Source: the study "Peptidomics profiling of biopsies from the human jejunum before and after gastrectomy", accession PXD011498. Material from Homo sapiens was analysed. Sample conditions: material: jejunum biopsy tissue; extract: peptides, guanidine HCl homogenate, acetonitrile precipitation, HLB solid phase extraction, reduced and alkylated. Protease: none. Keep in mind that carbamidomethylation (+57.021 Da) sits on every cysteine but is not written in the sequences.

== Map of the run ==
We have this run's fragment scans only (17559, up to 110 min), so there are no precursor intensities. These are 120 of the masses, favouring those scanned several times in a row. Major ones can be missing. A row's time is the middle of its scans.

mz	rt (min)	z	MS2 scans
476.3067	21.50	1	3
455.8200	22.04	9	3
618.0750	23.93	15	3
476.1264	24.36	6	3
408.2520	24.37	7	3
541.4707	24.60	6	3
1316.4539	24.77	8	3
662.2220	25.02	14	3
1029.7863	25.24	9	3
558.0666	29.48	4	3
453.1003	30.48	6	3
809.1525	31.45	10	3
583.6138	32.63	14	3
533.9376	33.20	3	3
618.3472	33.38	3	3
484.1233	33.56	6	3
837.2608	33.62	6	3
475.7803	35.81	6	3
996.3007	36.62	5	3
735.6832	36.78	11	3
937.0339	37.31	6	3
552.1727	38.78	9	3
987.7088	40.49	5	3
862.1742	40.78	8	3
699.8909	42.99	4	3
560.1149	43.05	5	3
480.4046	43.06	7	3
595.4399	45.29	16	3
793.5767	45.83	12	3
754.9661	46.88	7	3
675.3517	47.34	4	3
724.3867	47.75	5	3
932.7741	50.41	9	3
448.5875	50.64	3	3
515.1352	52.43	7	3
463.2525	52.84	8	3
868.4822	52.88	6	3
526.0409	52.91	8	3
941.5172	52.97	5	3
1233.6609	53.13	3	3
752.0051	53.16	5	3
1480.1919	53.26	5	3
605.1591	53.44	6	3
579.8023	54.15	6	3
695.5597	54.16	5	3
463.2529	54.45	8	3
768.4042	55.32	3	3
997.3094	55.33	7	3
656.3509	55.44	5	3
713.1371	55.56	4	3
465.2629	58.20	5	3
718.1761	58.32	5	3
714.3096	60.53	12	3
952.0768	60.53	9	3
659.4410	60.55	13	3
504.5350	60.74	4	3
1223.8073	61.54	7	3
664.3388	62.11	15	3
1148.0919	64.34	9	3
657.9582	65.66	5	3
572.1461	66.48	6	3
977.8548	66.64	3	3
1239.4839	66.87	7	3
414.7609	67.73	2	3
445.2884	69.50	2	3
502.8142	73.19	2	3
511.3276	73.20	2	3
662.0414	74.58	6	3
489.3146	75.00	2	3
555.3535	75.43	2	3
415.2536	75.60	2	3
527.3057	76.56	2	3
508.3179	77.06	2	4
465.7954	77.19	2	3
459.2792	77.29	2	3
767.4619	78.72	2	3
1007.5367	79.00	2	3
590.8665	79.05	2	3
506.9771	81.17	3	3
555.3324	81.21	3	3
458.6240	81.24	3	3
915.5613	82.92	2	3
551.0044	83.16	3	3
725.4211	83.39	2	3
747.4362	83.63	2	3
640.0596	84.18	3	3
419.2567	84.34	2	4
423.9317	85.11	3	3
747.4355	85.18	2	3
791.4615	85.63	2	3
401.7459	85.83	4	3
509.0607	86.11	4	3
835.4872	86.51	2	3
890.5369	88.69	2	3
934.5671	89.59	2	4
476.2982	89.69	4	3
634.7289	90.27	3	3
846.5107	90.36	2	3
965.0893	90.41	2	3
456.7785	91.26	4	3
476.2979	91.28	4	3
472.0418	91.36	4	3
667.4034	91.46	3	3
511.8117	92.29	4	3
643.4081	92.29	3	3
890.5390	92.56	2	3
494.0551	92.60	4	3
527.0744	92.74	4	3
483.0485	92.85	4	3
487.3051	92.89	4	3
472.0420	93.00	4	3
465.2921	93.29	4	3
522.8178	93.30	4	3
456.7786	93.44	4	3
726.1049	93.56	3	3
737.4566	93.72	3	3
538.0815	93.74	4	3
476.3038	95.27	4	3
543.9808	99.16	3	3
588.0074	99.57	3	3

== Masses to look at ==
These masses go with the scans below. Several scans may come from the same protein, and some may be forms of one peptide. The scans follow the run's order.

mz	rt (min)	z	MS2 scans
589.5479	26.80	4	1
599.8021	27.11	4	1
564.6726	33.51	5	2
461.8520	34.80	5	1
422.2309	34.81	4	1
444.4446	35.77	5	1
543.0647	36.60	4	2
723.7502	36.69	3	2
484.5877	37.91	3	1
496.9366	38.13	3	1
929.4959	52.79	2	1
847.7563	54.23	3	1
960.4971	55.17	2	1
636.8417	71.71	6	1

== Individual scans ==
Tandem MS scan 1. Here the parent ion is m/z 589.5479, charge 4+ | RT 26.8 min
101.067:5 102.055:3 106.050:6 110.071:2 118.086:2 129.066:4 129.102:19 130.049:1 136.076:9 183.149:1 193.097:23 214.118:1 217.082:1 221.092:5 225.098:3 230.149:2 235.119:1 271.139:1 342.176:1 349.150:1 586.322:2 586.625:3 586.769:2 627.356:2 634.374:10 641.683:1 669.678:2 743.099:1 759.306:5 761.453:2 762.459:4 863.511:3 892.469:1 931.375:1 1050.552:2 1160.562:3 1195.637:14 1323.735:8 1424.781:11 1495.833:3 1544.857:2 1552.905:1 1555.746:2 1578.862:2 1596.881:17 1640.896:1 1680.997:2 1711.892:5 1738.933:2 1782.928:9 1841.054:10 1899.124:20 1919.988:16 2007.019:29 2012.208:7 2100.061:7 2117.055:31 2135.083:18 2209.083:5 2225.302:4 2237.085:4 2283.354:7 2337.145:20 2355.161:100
Assignment: GYQSHADTATKSGSTTKNRFVV [99%]
Interpreted peaks:
2355.16	precursor
2117.06	y20-H2O
2007.02	y19
193.10	a2
2135.08	y20
1596.88	y15
1919.99	y18
1195.64	y11
1424.78	y13
634.37	y5
136.08	immonium Y
1782.93	y17
1323.74	y12
1711.89	y16
759.31	b7
221.09	b2
762.46	y6
225.10	int SH
1495.83	y14
863.51	y7
110.07	immonium H
118.09	y1
669.68	y19^3
230.15	int TK
1578.86	y15-H2O
349.15	b3
217.08	int DT

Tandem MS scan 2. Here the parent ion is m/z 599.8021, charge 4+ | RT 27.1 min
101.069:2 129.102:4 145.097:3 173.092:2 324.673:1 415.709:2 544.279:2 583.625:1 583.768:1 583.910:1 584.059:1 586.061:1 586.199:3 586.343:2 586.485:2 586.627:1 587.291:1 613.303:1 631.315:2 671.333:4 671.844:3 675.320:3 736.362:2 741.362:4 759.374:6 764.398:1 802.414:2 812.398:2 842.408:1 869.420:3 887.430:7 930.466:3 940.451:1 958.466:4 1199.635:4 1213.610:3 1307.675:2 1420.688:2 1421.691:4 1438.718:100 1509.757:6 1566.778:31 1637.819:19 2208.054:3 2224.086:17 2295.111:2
Assignment: TASRGASQAGAPQGRVPEARPNSM [90%]
Interpreted peaks:
1438.72	y13
1566.78	y15
1637.82	y16
2224.09	y22
887.43	b10
1509.76	y14
759.37	b8
958.47	b11
1421.69	y13-NH3
671.33	y12^2
741.36	b8-H2O
869.42	b10-H2O
675.32	y6
1213.61	y11
145.10	a2
631.32	b7
173.09	b2
2295.11	y23
544.28	b6
415.71	b9^2
812.40	b9-H2O
613.30	b7-H2O
940.45	b11-H2O

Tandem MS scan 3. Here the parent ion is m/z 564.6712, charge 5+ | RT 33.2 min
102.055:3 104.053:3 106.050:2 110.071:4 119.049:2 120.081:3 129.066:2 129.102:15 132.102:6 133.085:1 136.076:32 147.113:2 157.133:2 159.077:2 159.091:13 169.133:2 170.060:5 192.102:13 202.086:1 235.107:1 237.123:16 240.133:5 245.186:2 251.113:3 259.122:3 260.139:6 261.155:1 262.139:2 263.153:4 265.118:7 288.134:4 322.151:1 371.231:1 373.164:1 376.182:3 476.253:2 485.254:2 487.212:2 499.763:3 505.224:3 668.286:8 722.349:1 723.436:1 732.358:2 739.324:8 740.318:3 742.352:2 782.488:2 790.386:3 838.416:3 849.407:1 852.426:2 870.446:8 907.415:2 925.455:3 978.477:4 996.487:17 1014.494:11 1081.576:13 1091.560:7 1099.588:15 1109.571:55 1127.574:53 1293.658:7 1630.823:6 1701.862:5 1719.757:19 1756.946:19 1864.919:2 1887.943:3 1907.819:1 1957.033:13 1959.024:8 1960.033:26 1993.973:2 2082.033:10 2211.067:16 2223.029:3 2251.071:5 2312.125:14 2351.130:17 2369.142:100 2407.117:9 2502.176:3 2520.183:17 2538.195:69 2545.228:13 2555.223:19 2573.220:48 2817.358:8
Assignment: YTWGTEEFERSKRKNPAAYENDK [99%]
Interpreted peaks:
2369.14	y20
2538.20	y21-NH3
136.08	immonium Y
2555.22	y21
2351.13	y20-H2O
996.49	b16-H2O^2
237.12	a2
2211.07	y18
129.10	y1-H2O
2312.13	y19
159.09	immonium W
2082.03	y17
739.32	y6
668.29	y5
265.12	b2
260.14	int TW-CO
240.13	int PAA
288.13	int TW
376.18	y3
102.06	immonium E
790.39	y20^3
120.08	immonium F
505.22	y4
147.11	y1
487.21	y4-H2O
907.42	y8
159.08	int GT
262.14	y2
235.11	int AY

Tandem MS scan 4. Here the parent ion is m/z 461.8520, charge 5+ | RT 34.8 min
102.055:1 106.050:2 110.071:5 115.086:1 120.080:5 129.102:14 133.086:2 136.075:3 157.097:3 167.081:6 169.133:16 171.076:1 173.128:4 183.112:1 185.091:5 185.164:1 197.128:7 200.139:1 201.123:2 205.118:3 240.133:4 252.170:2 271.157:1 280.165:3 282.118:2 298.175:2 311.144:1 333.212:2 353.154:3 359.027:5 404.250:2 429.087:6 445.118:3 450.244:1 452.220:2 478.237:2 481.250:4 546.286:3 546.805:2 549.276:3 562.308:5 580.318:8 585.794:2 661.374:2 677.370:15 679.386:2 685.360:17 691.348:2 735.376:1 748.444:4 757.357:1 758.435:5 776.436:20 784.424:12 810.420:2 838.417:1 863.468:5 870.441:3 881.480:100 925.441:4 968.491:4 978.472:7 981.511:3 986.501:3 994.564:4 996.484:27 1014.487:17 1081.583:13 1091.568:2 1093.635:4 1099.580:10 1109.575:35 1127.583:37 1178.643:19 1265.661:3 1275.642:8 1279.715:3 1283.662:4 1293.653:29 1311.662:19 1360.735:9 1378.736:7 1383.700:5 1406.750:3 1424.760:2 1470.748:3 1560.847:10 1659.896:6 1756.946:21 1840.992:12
Assignment: EKKEGHFSALPSLPVGSHAKVS [99%]
Interpreted peaks:
881.48	y9
1127.58	b10
1109.58	b10-H2O
1293.65	b12-H2O
996.48	b9-H2O
1178.64	y12
1311.66	b12
1014.49	b9
685.36	y7
169.13	int PV-CO
129.10	int VG-CO
1081.58	y11
784.42	y8
1099.58	a10
197.13	int PV
1659.90	b16-H2O
167.08	int PS-H2O
110.07	immonium H
120.08	immonium F
863.47	y9-H2O
185.09	int PS
994.56	y10
925.44	b8-H2O
173.13	int SL-CO
240.13	b2-H2O
1283.66	a12
280.17	int LPS-H2O
157.10	int VG
549.28	int PVGSHA
353.15	int GSHA
1406.75	b13-H2O
986.50	a9
205.12	y2
404.25	y4
201.12	int SL
691.35	b6-H2O
106.05	y1
333.21	y3
1424.76	b13
478.24	int PVGSH
452.22	int KEGH
282.12	int GSH
298.18	int LPS
200.14	int AK
183.11	int SL-H2O
102.06	a1
271.16	y5^2
838.42	b7-H2O

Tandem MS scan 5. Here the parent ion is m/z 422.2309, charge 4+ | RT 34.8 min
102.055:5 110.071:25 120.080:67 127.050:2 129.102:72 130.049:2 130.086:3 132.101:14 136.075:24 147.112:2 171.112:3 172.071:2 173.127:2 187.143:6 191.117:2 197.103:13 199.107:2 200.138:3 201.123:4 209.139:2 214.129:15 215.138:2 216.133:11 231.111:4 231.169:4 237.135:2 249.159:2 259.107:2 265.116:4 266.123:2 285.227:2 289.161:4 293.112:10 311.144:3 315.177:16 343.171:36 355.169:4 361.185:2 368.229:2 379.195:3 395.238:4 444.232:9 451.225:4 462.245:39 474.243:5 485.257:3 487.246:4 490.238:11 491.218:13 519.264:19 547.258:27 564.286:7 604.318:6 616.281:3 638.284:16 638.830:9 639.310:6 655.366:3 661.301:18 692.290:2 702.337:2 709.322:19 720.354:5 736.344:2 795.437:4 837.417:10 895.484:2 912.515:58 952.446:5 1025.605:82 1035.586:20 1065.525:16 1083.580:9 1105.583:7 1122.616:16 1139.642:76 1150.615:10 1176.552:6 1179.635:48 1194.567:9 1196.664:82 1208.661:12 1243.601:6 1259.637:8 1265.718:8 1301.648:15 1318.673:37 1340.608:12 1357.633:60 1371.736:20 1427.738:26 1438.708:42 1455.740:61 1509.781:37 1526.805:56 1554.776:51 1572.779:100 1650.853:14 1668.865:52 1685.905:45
Assignment: GREFGNLTRMRHVI [99%]
Interpreted peaks:
1196.66	y10
1025.61	y8
1139.64	y9
120.08	immonium F
1455.74	b12
912.52	y7
1179.64	y10-NH3
1438.71	b12-NH3
462.25	a4
1318.67	b11
343.17	b3
547.26	b5
1427.74	a12
110.07	immonium H
519.26	a5
661.30	b6
315.18	a3
1122.62	y9-NH3
1301.65	b11-NH3
214.13	b2
132.10	y1
197.10	b2-NH3
490.24	b4
187.14	int LT-CO
102.06	immonium E
231.17	y2
655.37	y5
215.14	int LT
895.48	y7-NH3
172.07	int GN
368.23	y3
209.14	int HV-CO
237.14	int HV

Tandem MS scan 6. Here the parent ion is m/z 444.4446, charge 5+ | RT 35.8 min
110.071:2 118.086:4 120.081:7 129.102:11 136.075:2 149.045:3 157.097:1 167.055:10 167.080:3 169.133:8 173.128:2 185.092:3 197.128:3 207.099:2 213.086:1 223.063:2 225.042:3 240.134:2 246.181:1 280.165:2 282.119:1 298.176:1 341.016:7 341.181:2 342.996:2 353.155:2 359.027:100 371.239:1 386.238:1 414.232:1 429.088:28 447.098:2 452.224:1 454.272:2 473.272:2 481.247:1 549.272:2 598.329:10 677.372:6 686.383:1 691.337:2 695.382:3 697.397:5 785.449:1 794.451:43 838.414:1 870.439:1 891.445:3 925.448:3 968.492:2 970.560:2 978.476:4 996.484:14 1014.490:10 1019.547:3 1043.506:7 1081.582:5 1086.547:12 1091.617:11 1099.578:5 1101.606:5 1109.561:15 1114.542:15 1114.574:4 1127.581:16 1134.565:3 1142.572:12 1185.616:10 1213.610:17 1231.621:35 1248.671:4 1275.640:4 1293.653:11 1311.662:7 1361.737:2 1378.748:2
Against scan 4, the neutral mass is about 87.04 Da lighter. Shared peaks include that scan's b9, b10 and b12. Moved by the same mass: that scan's y3 to 246.18 (y2 here), y7 to 598.33 (y6 here), y8 to 697.40 (y7 here), y9 to 794.45 (y8 here), y12 to 1091.62 (y11 here).
Assignment: EKKEGHFSALPSLPVGSHAKV [99%]
Interpreted peaks:
794.45	y8
1127.58	b10
1109.56	b10-H2O
996.48	b9-H2O
1293.65	b12-H2O
1091.62	y11
598.33	y6
1014.49	b9
1311.66	b12
120.08	immonium F
697.40	y7
118.09	y1
925.45	b8-H2O
454.27	y4
353.16	int GSHA
240.13	b2-H2O
280.17	int LPS-H2O
110.07	immonium H
341.18	int PVGS
246.18	y2
838.41	b7-H2O
386.24	b3
298.18	int LPS
452.22	int KEGH
282.12	int GSH

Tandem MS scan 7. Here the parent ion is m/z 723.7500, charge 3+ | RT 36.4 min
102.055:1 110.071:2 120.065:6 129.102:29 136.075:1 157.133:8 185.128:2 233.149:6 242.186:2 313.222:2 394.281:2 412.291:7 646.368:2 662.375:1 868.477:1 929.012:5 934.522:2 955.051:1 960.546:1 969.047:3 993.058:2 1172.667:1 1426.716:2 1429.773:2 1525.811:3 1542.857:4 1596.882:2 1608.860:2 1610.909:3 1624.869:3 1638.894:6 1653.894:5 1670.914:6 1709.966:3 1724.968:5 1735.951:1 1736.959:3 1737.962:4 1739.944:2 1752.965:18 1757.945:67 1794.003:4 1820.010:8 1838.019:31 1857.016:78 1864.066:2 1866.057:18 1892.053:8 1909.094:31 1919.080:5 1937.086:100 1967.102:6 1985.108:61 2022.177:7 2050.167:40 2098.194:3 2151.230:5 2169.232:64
Assignment: ALKVSQLQERTGRTAPTVIT [99%]
Interpreted peaks:
1937.09	b18
1857.02	y17
1757.95	y16
2169.23	precursor
1985.11	y18
2050.17	b19
1909.09	a18
1838.02	b17
1820.01	b17-H2O
157.13	a2
2022.18	a19
412.29	b4
120.07	y1
1670.91	y15
233.15	y2
1967.10	y18-H2O
1919.08	b18-H2O
929.01	y17^2
1653.89	y15-NH3
1737.96	b16 isotope
1542.86	y14
2098.19	y19
1736.96	b16
969.05	b18^2
185.13	b2
993.06	y18^2
1739.94	y16-H2O
313.22	b3
1429.77	y13
394.28	b4-H2O
242.19	int LK
1172.67	y11
102.06	y1-H2O
662.38	y18^3

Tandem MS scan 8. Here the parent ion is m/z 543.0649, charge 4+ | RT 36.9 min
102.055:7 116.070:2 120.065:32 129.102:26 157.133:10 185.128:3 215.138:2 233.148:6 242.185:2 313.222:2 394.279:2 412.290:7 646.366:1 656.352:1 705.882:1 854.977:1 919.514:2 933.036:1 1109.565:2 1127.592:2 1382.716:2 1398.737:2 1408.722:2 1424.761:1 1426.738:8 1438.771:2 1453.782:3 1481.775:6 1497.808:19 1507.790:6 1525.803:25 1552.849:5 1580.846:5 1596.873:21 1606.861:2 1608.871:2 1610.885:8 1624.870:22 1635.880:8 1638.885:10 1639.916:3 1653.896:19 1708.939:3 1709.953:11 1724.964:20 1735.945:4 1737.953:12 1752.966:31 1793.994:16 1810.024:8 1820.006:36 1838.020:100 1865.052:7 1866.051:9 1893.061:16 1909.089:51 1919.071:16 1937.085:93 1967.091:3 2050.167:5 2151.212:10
The same neutral mass as scan 7, at another charge and at about the same time. The peaks in common include scan 7's b2, b3, b4, b17, b18, b19, y1 and y2.
Assignment: ALKVSQLQERTGRTAPTVIT [90%]
Interpreted peaks:
1838.02	b17
1937.09	b18
1909.09	a18
1820.01	b17-H2O
120.07	y1
1653.90	y15-NH3
1919.07	b18-H2O
157.13	a2
1810.02	a17
102.06	y1-H2O
412.29	b4
233.15	y2
2050.17	b19
185.13	b2
1967.09	y18-H2O
1639.92	b15
215.14	y2-H2O
919.51	b17^2
313.22	b3
394.28	b4-H2O
242.19	int LK
646.37	b18^3

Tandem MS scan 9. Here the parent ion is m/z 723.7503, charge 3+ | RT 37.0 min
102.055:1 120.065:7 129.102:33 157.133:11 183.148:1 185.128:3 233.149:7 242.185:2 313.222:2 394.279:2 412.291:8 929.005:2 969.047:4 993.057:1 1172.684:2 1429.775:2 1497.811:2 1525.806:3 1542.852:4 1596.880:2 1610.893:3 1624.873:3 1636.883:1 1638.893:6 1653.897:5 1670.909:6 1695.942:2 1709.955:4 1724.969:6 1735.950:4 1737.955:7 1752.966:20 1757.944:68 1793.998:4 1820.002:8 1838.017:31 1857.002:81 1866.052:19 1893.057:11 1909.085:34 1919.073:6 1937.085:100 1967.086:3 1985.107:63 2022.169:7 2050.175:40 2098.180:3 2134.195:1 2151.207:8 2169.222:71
Same precursor as scan 7. The peaks in common include that scan's y14, y15, y16, y17, y17^2, y18, y18^2 and y19.
Assignment: ALKVSQLQERTGRTAPTVIT [99%]
Interpreted peaks:
1937.09	b18
1857.00	y17
2169.22	precursor
1757.94	y16
1985.11	y18
2050.18	b19
1909.09	a18
1838.02	b17
157.13	a2
1820.00	b17-H2O
412.29	b4
2022.17	a19
233.15	y2
120.07	y1
1919.07	b18-H2O
1670.91	y15
1653.90	y15-NH3
969.05	b18^2
1542.85	y14
1967.09	y18-H2O
185.13	b2
2098.18	y19
313.22	b3
1429.78	y13
394.28	b4-H2O
929.01	y17^2
242.19	int LK
993.06	y18^2
102.06	y1-H2O

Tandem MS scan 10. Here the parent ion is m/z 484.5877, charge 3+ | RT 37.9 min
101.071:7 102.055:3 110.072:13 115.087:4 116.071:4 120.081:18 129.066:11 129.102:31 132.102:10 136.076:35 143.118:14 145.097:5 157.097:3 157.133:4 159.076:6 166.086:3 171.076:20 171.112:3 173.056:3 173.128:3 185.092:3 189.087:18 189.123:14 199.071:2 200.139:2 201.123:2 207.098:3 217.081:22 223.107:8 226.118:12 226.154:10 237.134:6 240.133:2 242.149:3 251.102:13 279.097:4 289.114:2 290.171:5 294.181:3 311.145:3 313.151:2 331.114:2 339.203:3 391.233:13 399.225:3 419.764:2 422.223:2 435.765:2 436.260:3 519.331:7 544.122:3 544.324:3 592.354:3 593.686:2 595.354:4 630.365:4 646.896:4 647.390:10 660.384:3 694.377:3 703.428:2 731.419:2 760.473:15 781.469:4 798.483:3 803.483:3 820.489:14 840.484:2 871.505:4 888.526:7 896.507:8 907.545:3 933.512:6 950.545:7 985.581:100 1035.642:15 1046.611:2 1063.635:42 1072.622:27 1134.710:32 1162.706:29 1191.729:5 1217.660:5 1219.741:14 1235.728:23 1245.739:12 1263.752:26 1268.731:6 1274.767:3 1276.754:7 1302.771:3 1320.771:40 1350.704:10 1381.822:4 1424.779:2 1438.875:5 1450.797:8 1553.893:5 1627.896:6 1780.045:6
Assignment: TDYSPQLQKPKF [99%]
Interpreted peaks:
985.58	y8
136.08	immonium Y
1072.62	y9
217.08	b2
120.08	immonium F
189.09	a2
760.47	y6
391.23	y3
1350.70	y11
647.39	y5
888.53	y7
519.33	y4
101.07	immonium Q
1217.66	y10-H2O
595.35	int PQLQK
871.51	y7-NH3
630.37	y5-NH3
166.09	y1
339.20	int PQL
294.18	y2
436.26	y7-NH3^2
199.07	b2-H2O
313.15	int SPQ

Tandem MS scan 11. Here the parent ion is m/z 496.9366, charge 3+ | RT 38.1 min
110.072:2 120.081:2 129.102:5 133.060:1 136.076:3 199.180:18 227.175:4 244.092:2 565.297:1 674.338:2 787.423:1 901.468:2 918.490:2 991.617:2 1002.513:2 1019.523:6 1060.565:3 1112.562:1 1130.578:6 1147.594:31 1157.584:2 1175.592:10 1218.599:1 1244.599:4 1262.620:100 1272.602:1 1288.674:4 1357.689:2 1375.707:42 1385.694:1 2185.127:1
Assignment: LLDQTNLCRLRS [90%]
Interpreted peaks:
1262.62	y10
1375.71	y11
1147.59	y9
199.18	a2
1130.58	y9-NH3
227.18	b2
674.34	y5-NH3
1357.69	y11-H2O
1002.51	y8-NH3
918.49	y7
244.09	int DQ
901.47	y7-NH3
565.30	y9-H2O^2
787.42	y6-NH3

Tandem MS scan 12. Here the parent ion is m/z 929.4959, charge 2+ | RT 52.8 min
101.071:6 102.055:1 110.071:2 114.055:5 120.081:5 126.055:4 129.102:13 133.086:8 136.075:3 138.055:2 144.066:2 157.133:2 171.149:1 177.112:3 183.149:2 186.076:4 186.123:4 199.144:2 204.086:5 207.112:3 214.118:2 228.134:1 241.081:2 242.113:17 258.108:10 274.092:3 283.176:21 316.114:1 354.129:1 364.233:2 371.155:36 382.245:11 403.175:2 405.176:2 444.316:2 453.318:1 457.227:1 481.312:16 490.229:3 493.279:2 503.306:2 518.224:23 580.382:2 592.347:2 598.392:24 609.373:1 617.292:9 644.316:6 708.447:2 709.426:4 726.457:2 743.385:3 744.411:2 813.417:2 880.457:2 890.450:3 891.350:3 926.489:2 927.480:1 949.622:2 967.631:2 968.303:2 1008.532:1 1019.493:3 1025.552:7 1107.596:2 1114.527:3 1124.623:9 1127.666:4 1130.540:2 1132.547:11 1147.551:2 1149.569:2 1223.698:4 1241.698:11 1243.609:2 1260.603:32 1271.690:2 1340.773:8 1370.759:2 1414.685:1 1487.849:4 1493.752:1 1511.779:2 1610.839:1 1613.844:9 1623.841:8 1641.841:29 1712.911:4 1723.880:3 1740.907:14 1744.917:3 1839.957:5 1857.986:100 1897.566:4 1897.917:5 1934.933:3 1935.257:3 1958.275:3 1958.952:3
Assignment: [Acetyl]-AQEFVNCKIQPGKVVV [99%]
Interpreted peaks:
1857.99	precursor
371.16	b3
1260.60	b10
1641.84	b14
598.39	y6
518.22	b4
283.18	int PGK
242.11	b2
481.31	int PGKVV
1740.91	b15
382.25	int PGKV
1132.55	b9
1241.70	y11
258.11	int QE
617.29	b5
1613.84	a14
1623.84	b14-H2O
1340.77	y12
101.07	immonium Q
114.06	b1
120.08	immonium F
709.43	y7-NH3
1712.91	a15
1127.67	y10
186.12	int GK
1487.85	y13
1723.88	b15-NH3
1114.53	b9-H2O
490.23	a4
967.63	y9
199.14	y2-H2O
214.12	a2
726.46	y7
403.18	int NCK
444.32	y4
405.18	int QEF
1414.69	b12
102.06	immonium E
354.13	b3-NH3

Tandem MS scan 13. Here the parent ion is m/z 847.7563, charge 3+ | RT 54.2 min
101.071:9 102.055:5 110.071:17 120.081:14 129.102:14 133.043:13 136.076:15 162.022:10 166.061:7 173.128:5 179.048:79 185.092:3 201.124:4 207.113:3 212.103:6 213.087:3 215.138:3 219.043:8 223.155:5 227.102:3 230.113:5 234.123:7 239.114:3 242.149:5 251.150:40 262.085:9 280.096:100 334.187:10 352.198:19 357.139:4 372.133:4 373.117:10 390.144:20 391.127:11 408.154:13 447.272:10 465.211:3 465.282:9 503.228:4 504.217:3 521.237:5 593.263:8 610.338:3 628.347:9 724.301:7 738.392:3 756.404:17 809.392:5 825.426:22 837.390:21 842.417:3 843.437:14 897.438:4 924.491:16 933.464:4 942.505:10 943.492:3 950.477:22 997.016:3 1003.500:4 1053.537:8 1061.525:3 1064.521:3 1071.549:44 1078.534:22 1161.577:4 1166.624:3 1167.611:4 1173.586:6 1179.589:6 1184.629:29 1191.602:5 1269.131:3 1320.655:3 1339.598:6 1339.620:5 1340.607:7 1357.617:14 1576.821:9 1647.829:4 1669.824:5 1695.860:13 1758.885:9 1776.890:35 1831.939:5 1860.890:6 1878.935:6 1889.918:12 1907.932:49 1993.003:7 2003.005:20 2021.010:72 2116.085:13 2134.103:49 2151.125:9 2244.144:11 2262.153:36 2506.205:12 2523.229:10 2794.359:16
Assignment: LHTIYQSVELPETHQMLLQTC [99%]
Interpreted peaks:
280.10	y2
179.05	y1
2021.01	b17
2134.10	b18
1907.93	b16
1071.55	b9
251.15	b2
2262.15	b19
1776.89	b15
1184.63	b10
825.43	b7-H2O
2003.01	b17-H2O
390.14	y3-H2O
352.20	b3
110.07	immonium H
756.40	b6
924.49	b8-H2O
136.08	immonium Y
843.44	b7
1357.62	y11
2116.09	b18-H2O
133.04	immonium C(cam)
408.15	y3
1889.92	b16-H2O
391.13	y3-NH3
2244.14	b19-H2O
942.51	b8
447.27	b4-H2O
334.19	b3-H2O
628.35	b5
1758.89	b15-H2O
262.09	y2-H2O
101.07	immonium Q
465.28	b4
593.26	int PETHQ
1053.54	b9-H2O
1340.61	y11-NH3
1173.59	b20-NH3^2
212.10	int QT-H2O
230.11	int QT
102.06	immonium E
223.16	a2
242.15	int LQ
521.24	y4
1339.62	y11-H2O
503.23	y4-H2O
1167.61	b10-NH3
215.14	int TI
227.10	int PE
610.34	b5-H2O
504.22	y4-NH3
738.39	b6-H2O
465.21	int PETH
1166.62	b10-H2O
239.11	int HT

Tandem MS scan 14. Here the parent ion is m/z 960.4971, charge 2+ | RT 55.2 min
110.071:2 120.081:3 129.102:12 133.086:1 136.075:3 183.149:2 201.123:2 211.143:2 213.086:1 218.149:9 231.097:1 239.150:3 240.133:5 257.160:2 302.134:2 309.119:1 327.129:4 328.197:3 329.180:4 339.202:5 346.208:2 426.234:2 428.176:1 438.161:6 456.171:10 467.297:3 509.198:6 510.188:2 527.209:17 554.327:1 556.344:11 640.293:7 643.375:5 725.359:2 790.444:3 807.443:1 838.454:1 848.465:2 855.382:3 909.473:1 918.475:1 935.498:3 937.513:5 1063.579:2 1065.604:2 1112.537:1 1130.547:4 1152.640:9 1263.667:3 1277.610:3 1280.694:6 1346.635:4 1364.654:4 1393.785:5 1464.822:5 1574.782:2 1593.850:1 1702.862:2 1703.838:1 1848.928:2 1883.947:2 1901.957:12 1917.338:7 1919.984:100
Assignment: [Gln->pyro-Glu]-QNTEALQSKFFSPLQKA [99%]
Interpreted peaks:
1919.98	precursor
527.21	b5
556.34	y5
456.17	b4
218.15	y2
1152.64	y10
640.29	b6
1280.69	y11
509.20	b5-H2O
438.16	b4-H2O
1464.82	y13
643.38	y6
937.51	y8
339.20	int PLQ
1393.79	y12
1364.65	b12
327.13	b3
1346.64	b12-H2O
1130.55	b10
329.18	y3-NH3
120.08	immonium F
1263.67	y11-NH3
790.44	y7
1277.61	b11
855.38	b8
467.30	int PLQK
328.20	y3-H2O
346.21	y3
302.13	int TEA
1065.60	y9
1574.78	b14
211.14	int PL
183.15	int PL-CO
257.16	int QK
201.12	y2-NH3
426.23	int SPLQ
309.12	b3-H2O
1112.54	b10-H2O
428.18	a4
231.10	int TE
213.09	int TE-H2O
1593.85	y14

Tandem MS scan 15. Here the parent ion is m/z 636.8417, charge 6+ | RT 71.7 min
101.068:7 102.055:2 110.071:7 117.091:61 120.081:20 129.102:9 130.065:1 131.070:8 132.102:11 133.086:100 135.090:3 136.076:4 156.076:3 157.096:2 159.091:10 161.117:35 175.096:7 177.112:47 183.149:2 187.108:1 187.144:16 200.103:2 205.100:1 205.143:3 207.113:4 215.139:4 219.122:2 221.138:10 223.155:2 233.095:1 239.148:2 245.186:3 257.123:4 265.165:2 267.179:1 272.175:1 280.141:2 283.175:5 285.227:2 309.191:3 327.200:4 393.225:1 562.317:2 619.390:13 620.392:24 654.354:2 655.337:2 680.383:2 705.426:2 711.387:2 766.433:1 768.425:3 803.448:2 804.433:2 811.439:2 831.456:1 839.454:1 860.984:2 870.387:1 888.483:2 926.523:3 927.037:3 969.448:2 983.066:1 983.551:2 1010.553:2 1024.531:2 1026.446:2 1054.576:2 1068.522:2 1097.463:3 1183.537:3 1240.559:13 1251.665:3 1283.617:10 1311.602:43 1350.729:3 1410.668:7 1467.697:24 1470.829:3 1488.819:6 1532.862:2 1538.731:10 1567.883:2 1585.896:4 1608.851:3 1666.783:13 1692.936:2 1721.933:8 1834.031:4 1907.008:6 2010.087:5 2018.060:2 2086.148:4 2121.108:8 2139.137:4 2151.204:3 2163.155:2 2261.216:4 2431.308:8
Assignment: no confident match

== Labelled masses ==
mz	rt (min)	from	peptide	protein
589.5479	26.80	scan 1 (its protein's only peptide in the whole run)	GYQSHADTATKSGSTTKNRFVV	EIF4E (rests on one peptide)
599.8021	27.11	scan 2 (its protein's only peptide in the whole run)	TASRGASQAGAPQGRVPEARPNSM	GSN (rests on one peptide)
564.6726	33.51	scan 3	YTWGTEEFERSKRKNPAAYENDK	UQCRQ
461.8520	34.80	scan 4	EKKEGHFSALPSLPVGSHAKVS	GIP
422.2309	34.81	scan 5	GREFGNLTRMRHVI	UQCRQ
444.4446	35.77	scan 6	EKKEGHFSALPSLPVGSHAKV	GIP
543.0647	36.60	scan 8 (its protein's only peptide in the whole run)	ALKVSQLQERTGRTAPTVIT	PGM1 (rests on one peptide)
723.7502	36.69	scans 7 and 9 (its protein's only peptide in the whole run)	ALKVSQLQERTGRTAPTVIT	PGM1 (rests on one peptide)
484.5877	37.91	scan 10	TDYSPQLQKPKF	OTC
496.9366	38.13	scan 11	LLDQTNLCRLRS	GIP
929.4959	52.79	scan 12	[Acetyl]-AQEFVNCKIQPGKVVV	GLRX
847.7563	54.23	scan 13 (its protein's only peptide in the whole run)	LHTIYQSVELPETHQMLLQTC	ACADS (rests on one peptide)
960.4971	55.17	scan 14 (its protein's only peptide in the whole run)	[Gln->pyro-Glu]-QNTEALQSKFFSPLQKA	DECR1 (rests on one peptide)
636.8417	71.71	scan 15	unassigned	-

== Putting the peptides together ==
- Scans 3 and 5: 2 peptides of Cytochrome b-c1 complex subunit 8 (UQCRQ, O14949). These scans cover residues 2-15 and 60-82 of its 82 residues.
- Scans 4, 6 and 11: 3 peptides of Gastric inhibitory polypeptide (GIP, P09681). These scans cover residues 22-43 and 141-152 of its 153 residues.